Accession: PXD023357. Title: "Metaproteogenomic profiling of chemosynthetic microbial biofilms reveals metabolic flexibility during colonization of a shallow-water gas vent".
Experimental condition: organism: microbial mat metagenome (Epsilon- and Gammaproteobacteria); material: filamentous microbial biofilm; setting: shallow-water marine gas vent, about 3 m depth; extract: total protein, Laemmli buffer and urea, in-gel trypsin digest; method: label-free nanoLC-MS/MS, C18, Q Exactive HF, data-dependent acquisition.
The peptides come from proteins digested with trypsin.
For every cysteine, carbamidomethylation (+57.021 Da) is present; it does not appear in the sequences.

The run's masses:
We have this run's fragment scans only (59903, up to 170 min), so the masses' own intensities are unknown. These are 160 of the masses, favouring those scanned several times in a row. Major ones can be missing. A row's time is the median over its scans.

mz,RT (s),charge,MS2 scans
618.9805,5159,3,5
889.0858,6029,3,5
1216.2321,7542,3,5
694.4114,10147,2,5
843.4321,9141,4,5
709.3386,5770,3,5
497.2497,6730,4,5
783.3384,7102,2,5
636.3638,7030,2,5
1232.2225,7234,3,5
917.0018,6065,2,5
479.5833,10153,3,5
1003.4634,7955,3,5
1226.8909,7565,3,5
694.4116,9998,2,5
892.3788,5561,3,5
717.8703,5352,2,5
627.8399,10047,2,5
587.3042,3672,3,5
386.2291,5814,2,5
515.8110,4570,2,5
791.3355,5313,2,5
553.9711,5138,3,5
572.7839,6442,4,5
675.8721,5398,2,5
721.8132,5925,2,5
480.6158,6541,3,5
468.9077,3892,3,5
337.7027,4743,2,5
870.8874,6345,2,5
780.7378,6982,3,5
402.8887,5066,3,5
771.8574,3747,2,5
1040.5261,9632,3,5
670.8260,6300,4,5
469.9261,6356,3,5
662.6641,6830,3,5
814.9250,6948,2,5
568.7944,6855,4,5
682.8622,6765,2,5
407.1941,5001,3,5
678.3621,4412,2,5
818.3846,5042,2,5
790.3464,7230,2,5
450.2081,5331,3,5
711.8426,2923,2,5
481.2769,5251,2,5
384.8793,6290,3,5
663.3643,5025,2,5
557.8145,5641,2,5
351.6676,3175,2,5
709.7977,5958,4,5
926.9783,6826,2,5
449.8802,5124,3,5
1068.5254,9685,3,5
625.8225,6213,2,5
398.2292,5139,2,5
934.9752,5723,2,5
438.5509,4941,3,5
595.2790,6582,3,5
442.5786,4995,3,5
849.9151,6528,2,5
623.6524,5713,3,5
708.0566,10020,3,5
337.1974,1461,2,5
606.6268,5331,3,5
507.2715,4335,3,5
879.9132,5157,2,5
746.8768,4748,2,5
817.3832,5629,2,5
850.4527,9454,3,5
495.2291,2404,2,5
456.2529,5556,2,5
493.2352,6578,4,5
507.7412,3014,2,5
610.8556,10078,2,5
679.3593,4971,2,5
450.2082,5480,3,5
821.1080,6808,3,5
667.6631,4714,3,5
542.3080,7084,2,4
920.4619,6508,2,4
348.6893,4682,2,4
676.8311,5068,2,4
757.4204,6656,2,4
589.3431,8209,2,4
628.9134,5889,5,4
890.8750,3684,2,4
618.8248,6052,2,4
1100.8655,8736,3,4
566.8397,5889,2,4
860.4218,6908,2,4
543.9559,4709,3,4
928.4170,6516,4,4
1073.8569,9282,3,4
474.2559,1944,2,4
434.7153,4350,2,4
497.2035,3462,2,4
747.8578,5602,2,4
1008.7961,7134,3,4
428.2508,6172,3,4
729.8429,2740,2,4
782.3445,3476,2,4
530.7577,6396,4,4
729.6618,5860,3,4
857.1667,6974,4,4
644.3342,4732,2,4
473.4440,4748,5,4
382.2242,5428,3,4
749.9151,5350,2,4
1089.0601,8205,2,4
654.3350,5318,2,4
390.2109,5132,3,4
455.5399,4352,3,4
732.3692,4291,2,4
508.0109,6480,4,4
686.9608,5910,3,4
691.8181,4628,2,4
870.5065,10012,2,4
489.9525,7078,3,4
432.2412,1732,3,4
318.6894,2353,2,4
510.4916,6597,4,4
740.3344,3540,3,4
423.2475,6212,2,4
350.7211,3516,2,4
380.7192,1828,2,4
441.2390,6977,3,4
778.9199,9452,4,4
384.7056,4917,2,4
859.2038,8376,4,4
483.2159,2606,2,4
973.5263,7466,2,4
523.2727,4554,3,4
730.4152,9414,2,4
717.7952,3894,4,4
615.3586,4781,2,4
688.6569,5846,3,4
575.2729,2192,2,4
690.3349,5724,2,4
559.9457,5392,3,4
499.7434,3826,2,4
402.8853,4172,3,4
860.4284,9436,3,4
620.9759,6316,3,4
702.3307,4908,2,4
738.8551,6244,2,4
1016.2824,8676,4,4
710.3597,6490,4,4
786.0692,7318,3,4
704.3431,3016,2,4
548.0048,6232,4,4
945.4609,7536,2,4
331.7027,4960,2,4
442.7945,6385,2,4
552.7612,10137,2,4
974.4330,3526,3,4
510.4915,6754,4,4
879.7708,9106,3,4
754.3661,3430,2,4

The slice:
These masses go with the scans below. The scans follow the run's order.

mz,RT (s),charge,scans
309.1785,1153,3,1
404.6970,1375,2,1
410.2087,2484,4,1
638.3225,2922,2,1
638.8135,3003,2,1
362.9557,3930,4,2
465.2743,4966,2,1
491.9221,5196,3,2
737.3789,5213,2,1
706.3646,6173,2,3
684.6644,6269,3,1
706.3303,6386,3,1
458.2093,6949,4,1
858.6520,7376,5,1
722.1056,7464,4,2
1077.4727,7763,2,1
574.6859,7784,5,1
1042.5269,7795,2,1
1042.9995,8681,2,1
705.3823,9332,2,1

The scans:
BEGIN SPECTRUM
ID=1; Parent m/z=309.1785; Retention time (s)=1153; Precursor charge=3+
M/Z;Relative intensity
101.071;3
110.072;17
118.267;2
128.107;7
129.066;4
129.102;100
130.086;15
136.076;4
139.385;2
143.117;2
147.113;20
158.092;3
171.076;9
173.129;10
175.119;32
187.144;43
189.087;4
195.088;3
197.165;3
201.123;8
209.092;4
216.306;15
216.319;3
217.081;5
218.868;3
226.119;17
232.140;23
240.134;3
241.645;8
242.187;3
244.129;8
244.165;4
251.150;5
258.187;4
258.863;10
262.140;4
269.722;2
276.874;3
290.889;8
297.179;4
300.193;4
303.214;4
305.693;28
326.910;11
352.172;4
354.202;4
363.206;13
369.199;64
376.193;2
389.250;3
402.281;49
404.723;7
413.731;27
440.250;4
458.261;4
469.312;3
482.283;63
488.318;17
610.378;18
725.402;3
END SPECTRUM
Interpretation: VTDKLHGR - 0.99
Ions assigned: {"110.072": "immonium H", "158.092": "y1-NH3+", "173.129": "a2+", "175.119": "y1+", "189.087": "TD-CO internal", "195.088": "HG internal", "201.123": "b2+", "217.081": "TD internal", "232.140": "y2+", "241.645": "y4++", "242.187": "KL internal", "244.129": "DK internal", "251.150": "LH internal", "297.179": "y5-NH3++", "305.693": "y5++", "352.172": "y3-NH3+", "354.202": "y6-H2O++", "363.206": "y6++", "369.199": "y3+", "404.723": "y7-H2O++", "413.731": "y7++", "458.261": "TDKL internal", "482.283": "y4+", "610.378": "y5+", "725.402": "y6+"}

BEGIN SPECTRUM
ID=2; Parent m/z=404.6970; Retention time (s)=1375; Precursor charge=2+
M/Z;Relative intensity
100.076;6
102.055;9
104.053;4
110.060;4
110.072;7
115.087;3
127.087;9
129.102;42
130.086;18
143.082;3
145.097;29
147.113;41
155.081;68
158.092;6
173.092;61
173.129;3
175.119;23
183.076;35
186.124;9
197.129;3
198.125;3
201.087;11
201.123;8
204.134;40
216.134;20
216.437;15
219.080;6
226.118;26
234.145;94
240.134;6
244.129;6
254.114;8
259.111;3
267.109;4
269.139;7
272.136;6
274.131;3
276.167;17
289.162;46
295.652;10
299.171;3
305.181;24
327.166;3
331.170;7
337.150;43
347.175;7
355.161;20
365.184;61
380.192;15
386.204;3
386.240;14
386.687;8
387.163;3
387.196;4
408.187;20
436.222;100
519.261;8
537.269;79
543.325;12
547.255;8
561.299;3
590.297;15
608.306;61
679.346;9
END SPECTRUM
Interpretation: EAATAMSK - 0.99
Ions assigned: {"102.055": "a1+", "104.053": "immonium M", "115.087": "AA-CO internal", "129.102": "y1-H2O+", "130.086": "y1-NH3+", "143.082": "AA internal", "147.113": "y1+", "173.092": "a2+", "183.076": "b2-H2O+", "201.087": "b2+", "216.134": "y2-H2O+", "219.080": "MS internal", "234.145": "y2+", "244.129": "a3+", "254.114": "b3-H2O+", "269.139": "y5++", "295.652": "y6-H2O++", "331.170": "y7-H2O++", "347.175": "y3-H2O+", "355.161": "b4-H2O+", "365.184": "y3+", "436.222": "y4+", "519.261": "y5-H2O+", "537.269": "y5+", "590.297": "y6-H2O+", "608.306": "y6+", "679.346": "y7+"}

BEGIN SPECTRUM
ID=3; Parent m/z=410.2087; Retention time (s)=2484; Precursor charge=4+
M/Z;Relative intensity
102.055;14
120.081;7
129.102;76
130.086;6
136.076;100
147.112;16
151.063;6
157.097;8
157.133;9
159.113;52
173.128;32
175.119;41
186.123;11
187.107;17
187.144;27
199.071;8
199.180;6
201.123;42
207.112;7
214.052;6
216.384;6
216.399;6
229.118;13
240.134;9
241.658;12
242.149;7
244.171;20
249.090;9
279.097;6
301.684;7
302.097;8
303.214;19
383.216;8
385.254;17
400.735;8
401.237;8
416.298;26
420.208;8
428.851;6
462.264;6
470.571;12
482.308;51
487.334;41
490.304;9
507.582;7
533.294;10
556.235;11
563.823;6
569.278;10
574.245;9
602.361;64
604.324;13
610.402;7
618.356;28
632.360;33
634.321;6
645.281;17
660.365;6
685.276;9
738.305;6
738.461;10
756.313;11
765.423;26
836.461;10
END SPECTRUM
Interpretation: VESGKGDEAYDAIKR - 0.99
Ions assigned: {"102.055": "immonium E", "136.076": "immonium Y", "175.119": "y1+", "201.123": "a2+", "229.118": "b2+", "244.171": "y4++", "301.684": "y5++", "302.097": "GDE internal", "303.214": "y2+", "383.216": "y6++", "416.298": "y3+", "470.571": "y13+++", "487.334": "y4+", "569.278": "y10++", "602.361": "y5+", "765.423": "y6+", "836.461": "y7+"}
Probably mixed in: TM[Oxidation]LQQKPPIR/3 at m/z 409.90, with b2+ 249.090, y3+ 385.254, y4+ 482.308, y5+ 610.402, y6+ 738.461

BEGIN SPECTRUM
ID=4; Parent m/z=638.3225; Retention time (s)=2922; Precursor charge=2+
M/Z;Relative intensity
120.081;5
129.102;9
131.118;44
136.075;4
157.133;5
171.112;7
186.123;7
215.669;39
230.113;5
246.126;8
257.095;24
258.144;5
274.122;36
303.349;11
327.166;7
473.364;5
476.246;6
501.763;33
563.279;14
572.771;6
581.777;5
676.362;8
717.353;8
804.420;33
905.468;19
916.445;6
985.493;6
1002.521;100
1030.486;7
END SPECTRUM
Interpretation: ICPTGALSSNQK - 0.99
Ions assigned: {"129.102": "y1-H2O+", "230.113": "TGA internal", "246.126": "a2+", "258.144": "y2-NH3+", "274.122": "b2+", "327.166": "PTGA internal", "476.246": "y4+", "501.763": "y10++", "563.279": "y5+", "572.771": "y11-H2O++", "581.777": "y11++", "676.362": "y6+", "804.420": "y8+", "905.468": "y9+", "985.493": "y10-NH3+", "1002.521": "y10+"}

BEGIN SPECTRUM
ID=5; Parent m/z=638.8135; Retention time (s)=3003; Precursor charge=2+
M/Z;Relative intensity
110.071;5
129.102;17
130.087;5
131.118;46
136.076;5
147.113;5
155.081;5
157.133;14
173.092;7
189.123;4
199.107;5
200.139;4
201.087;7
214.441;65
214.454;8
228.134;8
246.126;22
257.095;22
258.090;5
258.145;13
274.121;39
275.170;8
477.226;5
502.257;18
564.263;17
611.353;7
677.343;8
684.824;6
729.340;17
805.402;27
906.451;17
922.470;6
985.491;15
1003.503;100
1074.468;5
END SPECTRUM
Relative to scan 4, this peptide measures about 0.98 Da heavier. Shared peaks include scan 4's b2+. Shifted by that mass: scan 4's y4+ to 477.226, y5+ to 564.263, y6+ to 677.343, y8+ to 805.402, y9+ to 906.451.
Interpretation: ICPTGALSSN[Deamidated]QK - 0.95
Ions assigned: {"129.102": "y1-H2O+", "130.087": "y1-NH3+", "147.113": "y1+", "199.107": "PT internal", "246.126": "a2+", "258.090": "CP internal", "258.145": "y2-NH3+", "274.121": "b2+", "275.170": "y2+", "477.226": "y4+", "502.257": "y10++", "564.263": "y5+", "677.343": "y6+", "805.402": "y8+", "906.451": "y9+", "985.491": "y10-H2O+", "1003.503": "y10+"}

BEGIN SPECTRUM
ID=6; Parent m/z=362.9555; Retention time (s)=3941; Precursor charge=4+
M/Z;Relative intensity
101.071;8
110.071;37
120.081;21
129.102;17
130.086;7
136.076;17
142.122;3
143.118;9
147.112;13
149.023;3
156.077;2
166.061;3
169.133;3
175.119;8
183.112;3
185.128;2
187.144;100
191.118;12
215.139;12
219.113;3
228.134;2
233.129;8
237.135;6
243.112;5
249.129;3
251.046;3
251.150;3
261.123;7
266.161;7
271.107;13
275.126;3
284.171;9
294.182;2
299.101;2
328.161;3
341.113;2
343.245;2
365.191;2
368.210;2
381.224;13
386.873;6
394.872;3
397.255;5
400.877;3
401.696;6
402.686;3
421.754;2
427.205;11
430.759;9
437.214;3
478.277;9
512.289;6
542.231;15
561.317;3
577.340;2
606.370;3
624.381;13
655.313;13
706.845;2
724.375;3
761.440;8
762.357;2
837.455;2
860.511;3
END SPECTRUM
Interpretation: TLNPYVHGGILHK - 0.99
Ions assigned: {"110.071": "immonium H", "129.102": "y1-H2O+", "130.086": "y1-NH3+", "136.076": "immonium Y", "147.112": "y1+", "187.144": "a2+", "215.139": "b2+", "228.134": "LN internal", "233.129": "PY-CO internal", "237.135": "VH internal", "251.150": "LH internal", "261.123": "PY internal", "266.161": "y2-H2O+", "284.171": "y2+", "365.191": "HGGI internal", "381.224": "y7++", "397.255": "y3+", "430.759": "y8++", "512.289": "y9++", "624.381": "y6+", "761.440": "y7+", "860.511": "y8+"}

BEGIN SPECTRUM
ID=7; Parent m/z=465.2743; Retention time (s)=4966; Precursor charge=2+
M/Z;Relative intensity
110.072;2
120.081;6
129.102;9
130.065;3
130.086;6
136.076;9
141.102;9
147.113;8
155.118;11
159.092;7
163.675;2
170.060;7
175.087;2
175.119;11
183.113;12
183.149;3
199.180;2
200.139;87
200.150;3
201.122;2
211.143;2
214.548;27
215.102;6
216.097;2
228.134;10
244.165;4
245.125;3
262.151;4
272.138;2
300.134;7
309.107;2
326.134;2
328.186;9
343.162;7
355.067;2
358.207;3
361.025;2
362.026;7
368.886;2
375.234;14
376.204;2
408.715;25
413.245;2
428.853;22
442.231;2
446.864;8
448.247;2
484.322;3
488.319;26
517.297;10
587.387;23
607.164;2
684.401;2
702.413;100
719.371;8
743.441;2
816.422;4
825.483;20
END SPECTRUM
Interpretation: NIDVIISR - 0.95
Ions assigned: {"175.119": "y1+", "183.113": "IS-H2O internal", "200.139": "a2+", "201.122": "IS internal", "215.102": "DV internal", "228.134": "b2+", "245.125": "y2-NH3+", "262.151": "y2+", "326.134": "b3-NH3+", "328.186": "IDV internal", "343.162": "b3+", "358.207": "y3-NH3+", "375.234": "y3+", "442.231": "b4+", "488.319": "y4+", "587.387": "y5+", "684.401": "y6-H2O+", "702.413": "y6+"}

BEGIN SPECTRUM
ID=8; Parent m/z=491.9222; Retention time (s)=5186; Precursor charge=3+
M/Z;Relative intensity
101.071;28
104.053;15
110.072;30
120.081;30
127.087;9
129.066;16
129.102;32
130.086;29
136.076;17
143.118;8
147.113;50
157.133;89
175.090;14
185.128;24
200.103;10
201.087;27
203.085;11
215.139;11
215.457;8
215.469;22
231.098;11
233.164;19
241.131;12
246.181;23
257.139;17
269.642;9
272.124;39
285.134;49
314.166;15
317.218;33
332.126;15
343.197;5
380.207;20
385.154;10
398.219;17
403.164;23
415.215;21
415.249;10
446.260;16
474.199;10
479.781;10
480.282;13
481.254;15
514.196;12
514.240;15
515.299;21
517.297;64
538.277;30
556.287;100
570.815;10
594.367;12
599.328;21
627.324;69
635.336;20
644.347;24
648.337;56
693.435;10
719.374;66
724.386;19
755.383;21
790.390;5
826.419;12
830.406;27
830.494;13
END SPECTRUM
Interpretation: HFITGAQAMAEAVK - 0.99
Ions assigned: {"101.071": "immonium Q", "104.053": "immonium M", "110.072": "immonium H", "120.081": "immonium F", "129.066": "GA internal", "129.102": "y1-H2O+", "130.086": "y1-NH3+", "147.113": "y1+", "175.090": "AM-CO internal", "200.103": "AQ internal", "201.087": "AE internal", "203.085": "AM internal", "215.139": "IT internal", "241.131": "b4-H2O++", "246.181": "y2+", "257.139": "a2+", "269.642": "b5-H2O++", "272.124": "AEA internal", "285.134": "b2+", "314.166": "b6++", "317.218": "y3+", "332.126": "MAE internal", "343.197": "ITGA internal", "380.207": "b3-H2O+", "398.219": "b3+", "403.164": "AMAE internal", "415.215": "y8-H2O++", "446.260": "y4+", "481.254": "b4-H2O+", "517.297": "y5+", "538.277": "b5-H2O+", "556.287": "b5+", "599.328": "a6+", "627.324": "b6+", "648.337": "y6+", "719.374": "y7+", "755.383": "b7+", "826.419": "b8+", "830.406": "y8-NH3+"}

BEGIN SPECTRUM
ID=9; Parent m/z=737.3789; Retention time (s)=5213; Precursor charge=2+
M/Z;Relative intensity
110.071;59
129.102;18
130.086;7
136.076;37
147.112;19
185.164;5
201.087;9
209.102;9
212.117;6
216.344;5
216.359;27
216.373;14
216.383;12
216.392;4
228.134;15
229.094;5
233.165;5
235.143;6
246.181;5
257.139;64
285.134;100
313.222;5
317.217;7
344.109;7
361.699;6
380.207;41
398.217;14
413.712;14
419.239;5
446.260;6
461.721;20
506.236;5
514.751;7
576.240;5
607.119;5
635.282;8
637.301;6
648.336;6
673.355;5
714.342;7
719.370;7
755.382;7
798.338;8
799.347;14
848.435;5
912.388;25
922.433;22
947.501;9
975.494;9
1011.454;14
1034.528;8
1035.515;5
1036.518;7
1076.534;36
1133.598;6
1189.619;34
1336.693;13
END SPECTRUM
Same neutral mass as scan 8, at another charge and at about the same time. The peaks in common include that scan's b3+, b7+, y1+, y2+, y3+, y4+, y6+ and y7+.
Interpretation: HFITGAQAMAEAVK - 0.99
Ions assigned: {"110.071": "immonium H", "129.102": "y1-H2O+", "130.086": "y1-NH3+", "147.112": "y1+", "201.087": "AE internal", "246.181": "y2+", "257.139": "a2+", "285.134": "b2+", "317.217": "y3+", "380.207": "b3-H2O+", "398.217": "b3+", "413.712": "b8++", "446.260": "y4+", "506.236": "b10-NH3++", "514.751": "b10++", "648.336": "y6+", "719.370": "y7+", "755.382": "b7+", "975.494": "y10+", "1076.534": "y11+", "1189.619": "y12+", "1336.693": "y13+"}
Probably mixed in: AHKGDQIGDIYVNYENNMK/3 at m/z 737.02, with b2+ 209.102, y5+ 635.282, b6+ 637.301, y6+ 798.338, y7+ 912.388, b9+ 922.433, y8+ 1011.454, b10+ 1035.515

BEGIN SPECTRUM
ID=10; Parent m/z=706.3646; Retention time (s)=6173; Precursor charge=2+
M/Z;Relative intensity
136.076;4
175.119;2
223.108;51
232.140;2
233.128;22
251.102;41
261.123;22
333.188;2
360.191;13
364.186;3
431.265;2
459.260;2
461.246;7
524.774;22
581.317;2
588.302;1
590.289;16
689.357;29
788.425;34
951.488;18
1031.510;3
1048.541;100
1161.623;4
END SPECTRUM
Interpretation: SYIPYVVEQTGR - 0.99
Ions assigned: {"136.076": "immonium Y", "175.119": "y1+", "223.108": "a2+", "232.140": "y2+", "233.128": "PY-CO internal", "251.102": "b2+", "261.123": "PY internal", "333.188": "y3+", "360.191": "PYV internal", "364.186": "b3+", "459.260": "PYVV internal", "524.774": "y9++", "581.317": "y10++", "588.302": "PYVVE internal", "590.289": "y5+", "689.357": "y6+", "788.425": "y7+", "951.488": "b8+", "1031.510": "y9-NH3+", "1048.541": "y9+", "1161.623": "y10+"}

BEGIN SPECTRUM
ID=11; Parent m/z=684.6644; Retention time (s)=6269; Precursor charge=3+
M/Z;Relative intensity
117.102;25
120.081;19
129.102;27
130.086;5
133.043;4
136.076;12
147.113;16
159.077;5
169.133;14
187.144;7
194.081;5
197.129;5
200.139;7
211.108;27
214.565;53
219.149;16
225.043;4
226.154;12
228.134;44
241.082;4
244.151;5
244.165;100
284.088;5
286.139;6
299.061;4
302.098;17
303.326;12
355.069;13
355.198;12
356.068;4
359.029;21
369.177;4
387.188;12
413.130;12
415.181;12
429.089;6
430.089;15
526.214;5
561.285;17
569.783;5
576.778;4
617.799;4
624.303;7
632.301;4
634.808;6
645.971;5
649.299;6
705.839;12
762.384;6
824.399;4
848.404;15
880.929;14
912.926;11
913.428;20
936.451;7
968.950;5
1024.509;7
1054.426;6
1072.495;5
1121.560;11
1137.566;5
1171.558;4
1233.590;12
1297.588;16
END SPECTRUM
Interpretation: VQEGDIICFDKM[Oxidation]NLEPK - 0.99
Ions assigned: {"120.081": "immonium F", "129.102": "y1-H2O+", "130.086": "y1-NH3+", "133.043": "immonium C(cam)", "147.113": "y1+", "200.139": "a2+", "211.108": "b2-NH3+", "226.154": "y2-H2O+", "228.134": "b2+", "244.165": "y2+", "284.088": "EGD-H2O internal", "286.139": "GDI internal", "302.098": "EGD internal", "355.198": "y3-H2O+", "415.181": "EGDI internal", "624.303": "b6-H2O+", "649.299": "y10++", "705.839": "y11++", "762.384": "y12++", "848.404": "y14++", "880.929": "y15-CH4SO++", "912.926": "y15++", "913.428": "y15++ 13C", "1137.566": "y9+", "1233.590": "y10-CH4SO+", "1297.588": "y10+"}

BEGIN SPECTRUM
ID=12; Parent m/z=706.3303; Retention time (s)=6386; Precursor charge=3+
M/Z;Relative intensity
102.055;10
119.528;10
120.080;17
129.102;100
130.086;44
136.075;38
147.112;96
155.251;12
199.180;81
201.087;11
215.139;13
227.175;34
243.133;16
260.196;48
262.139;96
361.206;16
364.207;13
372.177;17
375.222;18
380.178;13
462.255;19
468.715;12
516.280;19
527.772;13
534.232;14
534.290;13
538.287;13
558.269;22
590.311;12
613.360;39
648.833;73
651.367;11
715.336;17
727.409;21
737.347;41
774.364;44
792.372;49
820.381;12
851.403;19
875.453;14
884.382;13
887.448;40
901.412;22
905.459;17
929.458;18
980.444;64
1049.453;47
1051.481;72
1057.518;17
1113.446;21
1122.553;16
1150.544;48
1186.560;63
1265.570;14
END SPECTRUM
Interpretation: EYKLEELVNDM[Oxidation]M[Oxidation]QSDLK - 0.99
Ions assigned: {"102.055": "a1+", "129.102": "y1-H2O+", "130.086": "y1-NH3+", "136.075": "immonium Y", "147.112": "y1+", "260.196": "y2+", "372.177": "LEE internal", "375.222": "y3+", "462.255": "y4+", "516.280": "b4-H2O+", "534.290": "b4+", "590.311": "y5+", "737.347": "y6+", "774.364": "b6-H2O+", "792.372": "b6+", "820.381": "y7-CH4SO+", "884.382": "y7+", "887.448": "b7-H2O+", "905.459": "b7+", "1049.453": "y9-CH4SO+", "1113.446": "y9+"}

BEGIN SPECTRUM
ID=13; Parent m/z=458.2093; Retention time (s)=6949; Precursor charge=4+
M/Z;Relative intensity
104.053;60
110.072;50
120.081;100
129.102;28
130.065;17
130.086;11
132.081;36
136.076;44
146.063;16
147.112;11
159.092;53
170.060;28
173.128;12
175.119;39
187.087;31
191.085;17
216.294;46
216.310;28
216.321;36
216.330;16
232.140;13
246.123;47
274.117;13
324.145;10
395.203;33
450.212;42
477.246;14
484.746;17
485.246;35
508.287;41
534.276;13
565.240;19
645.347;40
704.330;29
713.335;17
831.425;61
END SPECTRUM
Interpretation: MSWDNDIHWHLYGR - 0.99
Ions assigned: {"104.053": "immonium M", "110.072": "immonium H", "136.076": "immonium Y", "159.092": "immonium W", "175.119": "y1+", "191.085": "a2+", "232.140": "y2+", "246.123": "SW-CO internal", "274.117": "SW internal", "324.145": "HW internal", "395.203": "y3+", "484.746": "y7++", "508.287": "y4+", "645.347": "y5+", "704.330": "y11-H2O++", "713.335": "y11++", "831.425": "y6+"}

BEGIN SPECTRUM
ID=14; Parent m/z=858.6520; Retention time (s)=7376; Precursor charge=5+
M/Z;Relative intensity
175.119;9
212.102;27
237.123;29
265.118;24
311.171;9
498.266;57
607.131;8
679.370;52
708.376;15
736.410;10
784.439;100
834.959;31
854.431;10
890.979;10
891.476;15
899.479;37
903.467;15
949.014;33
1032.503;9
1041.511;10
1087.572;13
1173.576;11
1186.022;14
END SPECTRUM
Interpretation: no reliable match

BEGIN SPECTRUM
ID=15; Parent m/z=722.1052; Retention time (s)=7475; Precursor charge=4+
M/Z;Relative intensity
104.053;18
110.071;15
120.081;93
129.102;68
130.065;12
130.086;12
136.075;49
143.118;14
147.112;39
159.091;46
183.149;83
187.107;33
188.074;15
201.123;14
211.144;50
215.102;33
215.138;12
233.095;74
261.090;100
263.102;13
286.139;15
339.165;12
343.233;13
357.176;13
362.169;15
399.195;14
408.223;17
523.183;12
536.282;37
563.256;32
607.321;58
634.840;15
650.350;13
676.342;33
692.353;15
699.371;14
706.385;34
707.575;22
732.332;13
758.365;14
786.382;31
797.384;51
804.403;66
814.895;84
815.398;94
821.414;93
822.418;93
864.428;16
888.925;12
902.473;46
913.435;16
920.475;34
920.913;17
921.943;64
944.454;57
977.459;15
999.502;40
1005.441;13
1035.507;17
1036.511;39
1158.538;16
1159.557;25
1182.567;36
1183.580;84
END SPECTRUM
Interpretation: KITSYGM[Oxidation]FVDVGGMDGLVHYSQISHK - 0.99
Ions assigned: {"104.053": "immonium M", "110.071": "immonium H", "120.081": "immonium F", "129.102": "y1-H2O+", "130.086": "y1-NH3+", "136.075": "immonium Y", "147.112": "y1+", "286.139": "DGL internal", "343.233": "b3+", "362.169": "FVD internal", "399.195": "b7++", "634.840": "y11++", "650.350": "b6+", "692.353": "y12++", "699.371": "y6+", "786.382": "y14++", "797.384": "b7+", "814.895": "y15++", "815.398": "y15++ 13C", "864.428": "y16++", "913.435": "y17-NH3++", "921.943": "y17++", "944.454": "b8+", "999.502": "y8+", "1158.538": "b10+"}

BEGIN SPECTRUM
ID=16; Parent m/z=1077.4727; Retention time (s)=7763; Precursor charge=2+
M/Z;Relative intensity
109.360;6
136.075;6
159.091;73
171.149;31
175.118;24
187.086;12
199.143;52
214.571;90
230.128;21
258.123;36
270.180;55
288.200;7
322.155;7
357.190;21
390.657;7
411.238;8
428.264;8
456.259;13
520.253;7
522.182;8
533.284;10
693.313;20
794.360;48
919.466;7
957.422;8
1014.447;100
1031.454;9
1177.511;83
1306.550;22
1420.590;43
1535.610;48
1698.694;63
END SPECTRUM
Interpretation: VVAWYDNEYGYTCNMLR - 0.99
Ions assigned: {"136.075": "immonium Y", "159.091": "immonium W", "171.149": "a2+", "175.118": "y1+", "199.143": "b2+", "230.128": "AW-CO internal", "258.123": "AW internal", "270.180": "b3+", "288.200": "y2+", "357.190": "VAW internal", "428.264": "a4+", "456.259": "b4+", "520.253": "VAWY internal", "522.182": "YDNE internal", "533.284": "y4+", "693.313": "y5+", "794.360": "y6+", "957.422": "y7+", "1014.447": "y8+", "1177.511": "y9+", "1306.550": "y10+", "1420.590": "y11+", "1535.610": "y12+", "1698.694": "y13+"}

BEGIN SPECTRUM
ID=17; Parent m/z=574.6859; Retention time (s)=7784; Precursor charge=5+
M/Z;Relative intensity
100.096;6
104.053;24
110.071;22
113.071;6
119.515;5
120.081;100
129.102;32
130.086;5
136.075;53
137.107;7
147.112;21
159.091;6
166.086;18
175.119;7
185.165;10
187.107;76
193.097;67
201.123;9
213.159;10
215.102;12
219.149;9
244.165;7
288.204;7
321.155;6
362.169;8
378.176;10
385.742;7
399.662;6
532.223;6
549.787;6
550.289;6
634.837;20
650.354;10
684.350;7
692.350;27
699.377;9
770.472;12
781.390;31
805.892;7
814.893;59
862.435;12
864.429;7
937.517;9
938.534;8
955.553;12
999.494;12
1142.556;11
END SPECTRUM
Compared with scan 15, this peptide measures about 16.00 Da lighter. The peaks in common include scan 15's b6+, y1+, y6+, y8+, y11++, y12++, y15++ and y16++. Shifted by that mass: scan 15's b7+ to 781.390, b10+ to 1142.556.
Interpretation: KITSYGMFVDVGGMDGLVHYSQISHK - 0.90
Ions assigned: {"104.053": "immonium M", "110.071": "immonium H", "120.081": "immonium F", "129.102": "y1-H2O+", "130.086": "y1-NH3+", "136.075": "immonium Y", "147.112": "y1+", "185.165": "LV-CO internal", "187.107": "VD-CO internal", "201.123": "IS internal", "213.159": "LV internal", "215.102": "VD internal", "362.169": "FVD internal", "549.787": "y9++", "550.289": "y9++ 13C", "634.837": "y11++", "650.354": "b6+", "692.350": "y12++", "699.377": "y6+", "781.390": "b7+", "805.892": "y15-H2O++", "814.893": "y15++", "862.435": "y7+", "864.429": "y16++", "999.494": "y8+", "1142.556": "b10+"}

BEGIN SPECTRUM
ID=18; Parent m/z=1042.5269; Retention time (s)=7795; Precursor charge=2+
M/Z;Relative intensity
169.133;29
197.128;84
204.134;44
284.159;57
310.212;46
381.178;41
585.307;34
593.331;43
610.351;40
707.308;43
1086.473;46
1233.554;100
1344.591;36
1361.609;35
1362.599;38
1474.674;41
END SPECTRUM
Interpretation: VNSPVIIQFSNGGGEFYAGK - 0.90
Ions assigned: {"169.133": "PV-CO internal", "197.128": "PV internal", "204.134": "y2+", "284.159": "SPV internal", "310.212": "PVI internal", "381.178": "b4-NH3+", "585.307": "y5+", "593.331": "b6-NH3+", "610.351": "b6+", "1086.473": "y11+", "1233.554": "y12+", "1344.591": "y13-NH3+", "1361.609": "y13+", "1474.674": "y14+"}

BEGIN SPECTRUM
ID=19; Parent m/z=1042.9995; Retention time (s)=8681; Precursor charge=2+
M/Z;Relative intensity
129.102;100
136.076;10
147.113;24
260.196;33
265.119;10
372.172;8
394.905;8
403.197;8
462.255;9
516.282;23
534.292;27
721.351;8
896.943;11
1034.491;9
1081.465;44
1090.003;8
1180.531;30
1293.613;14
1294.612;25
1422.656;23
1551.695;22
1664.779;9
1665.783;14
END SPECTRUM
Against scan 12, this peptide measures about 31.98 Da lighter. The peaks in common include that scan's b4+, y1+, y2+ and y4+. Moved by the same mass: that scan's y9+ to 1081.465.
Interpretation: EYKLEELVNDMMQSDLK - 0.99
Ions assigned: {"129.102": "y1-H2O+", "136.076": "immonium Y", "147.113": "y1+", "260.196": "y2+", "265.119": "a2+", "403.197": "b3-H2O+", "462.255": "y4+", "516.282": "b4-H2O+", "534.292": "b4+", "721.351": "y6+", "896.943": "y15++", "1034.491": "prec-NH3++", "1081.465": "y9+", "1180.531": "y10+", "1293.613": "y11+", "1422.656": "y12+", "1551.695": "y13+", "1664.779": "y14+", "1665.783": "y14+ 13C"}

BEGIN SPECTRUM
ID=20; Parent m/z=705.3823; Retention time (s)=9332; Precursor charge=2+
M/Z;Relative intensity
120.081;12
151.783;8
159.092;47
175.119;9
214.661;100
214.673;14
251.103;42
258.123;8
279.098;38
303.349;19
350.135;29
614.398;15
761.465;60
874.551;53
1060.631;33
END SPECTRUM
Interpretation: DYAWLFVQVLR - 0.99
Ions assigned: {"120.081": "immonium F", "159.092": "immonium W", "175.119": "y1+", "251.103": "a2+", "258.123": "AW internal", "279.098": "b2+", "350.135": "b3+", "614.398": "y5+", "761.465": "y6+", "874.551": "y7+", "1060.631": "y8+"}

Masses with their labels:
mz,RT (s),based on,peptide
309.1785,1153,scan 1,VTDKLHGR
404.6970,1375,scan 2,EAATAMSK
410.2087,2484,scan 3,VESGKGDEAYDAIKR
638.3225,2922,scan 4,ICPTGALSSNQK
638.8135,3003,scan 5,ICPTGALSSN[Deamidated]QK
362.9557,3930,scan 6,TLNPYVHGGILHK
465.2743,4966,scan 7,NIDVIISR
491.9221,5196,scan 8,HFITGAQAMAEAVK
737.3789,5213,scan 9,HFITGAQAMAEAVK
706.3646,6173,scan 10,SYIPYVVEQTGR
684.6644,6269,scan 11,VQEGDIICFDKM[Oxidation]NLEPK
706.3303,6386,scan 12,EYKLEELVNDM[Oxidation]M[Oxidation]QSDLK
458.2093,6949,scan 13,MSWDNDIHWHLYGR
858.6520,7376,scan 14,not assigned
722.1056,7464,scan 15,KITSYGM[Oxidation]FVDVGGMDGLVHYSQISHK
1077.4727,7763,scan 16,VVAWYDNEYGYTCNMLR
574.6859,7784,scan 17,KITSYGMFVDVGGMDGLVHYSQISHK
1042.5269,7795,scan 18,VNSPVIIQFSNGGGEFYAGK
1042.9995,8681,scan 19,EYKLEELVNDMMQSDLK
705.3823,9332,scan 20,DYAWLFVQVLR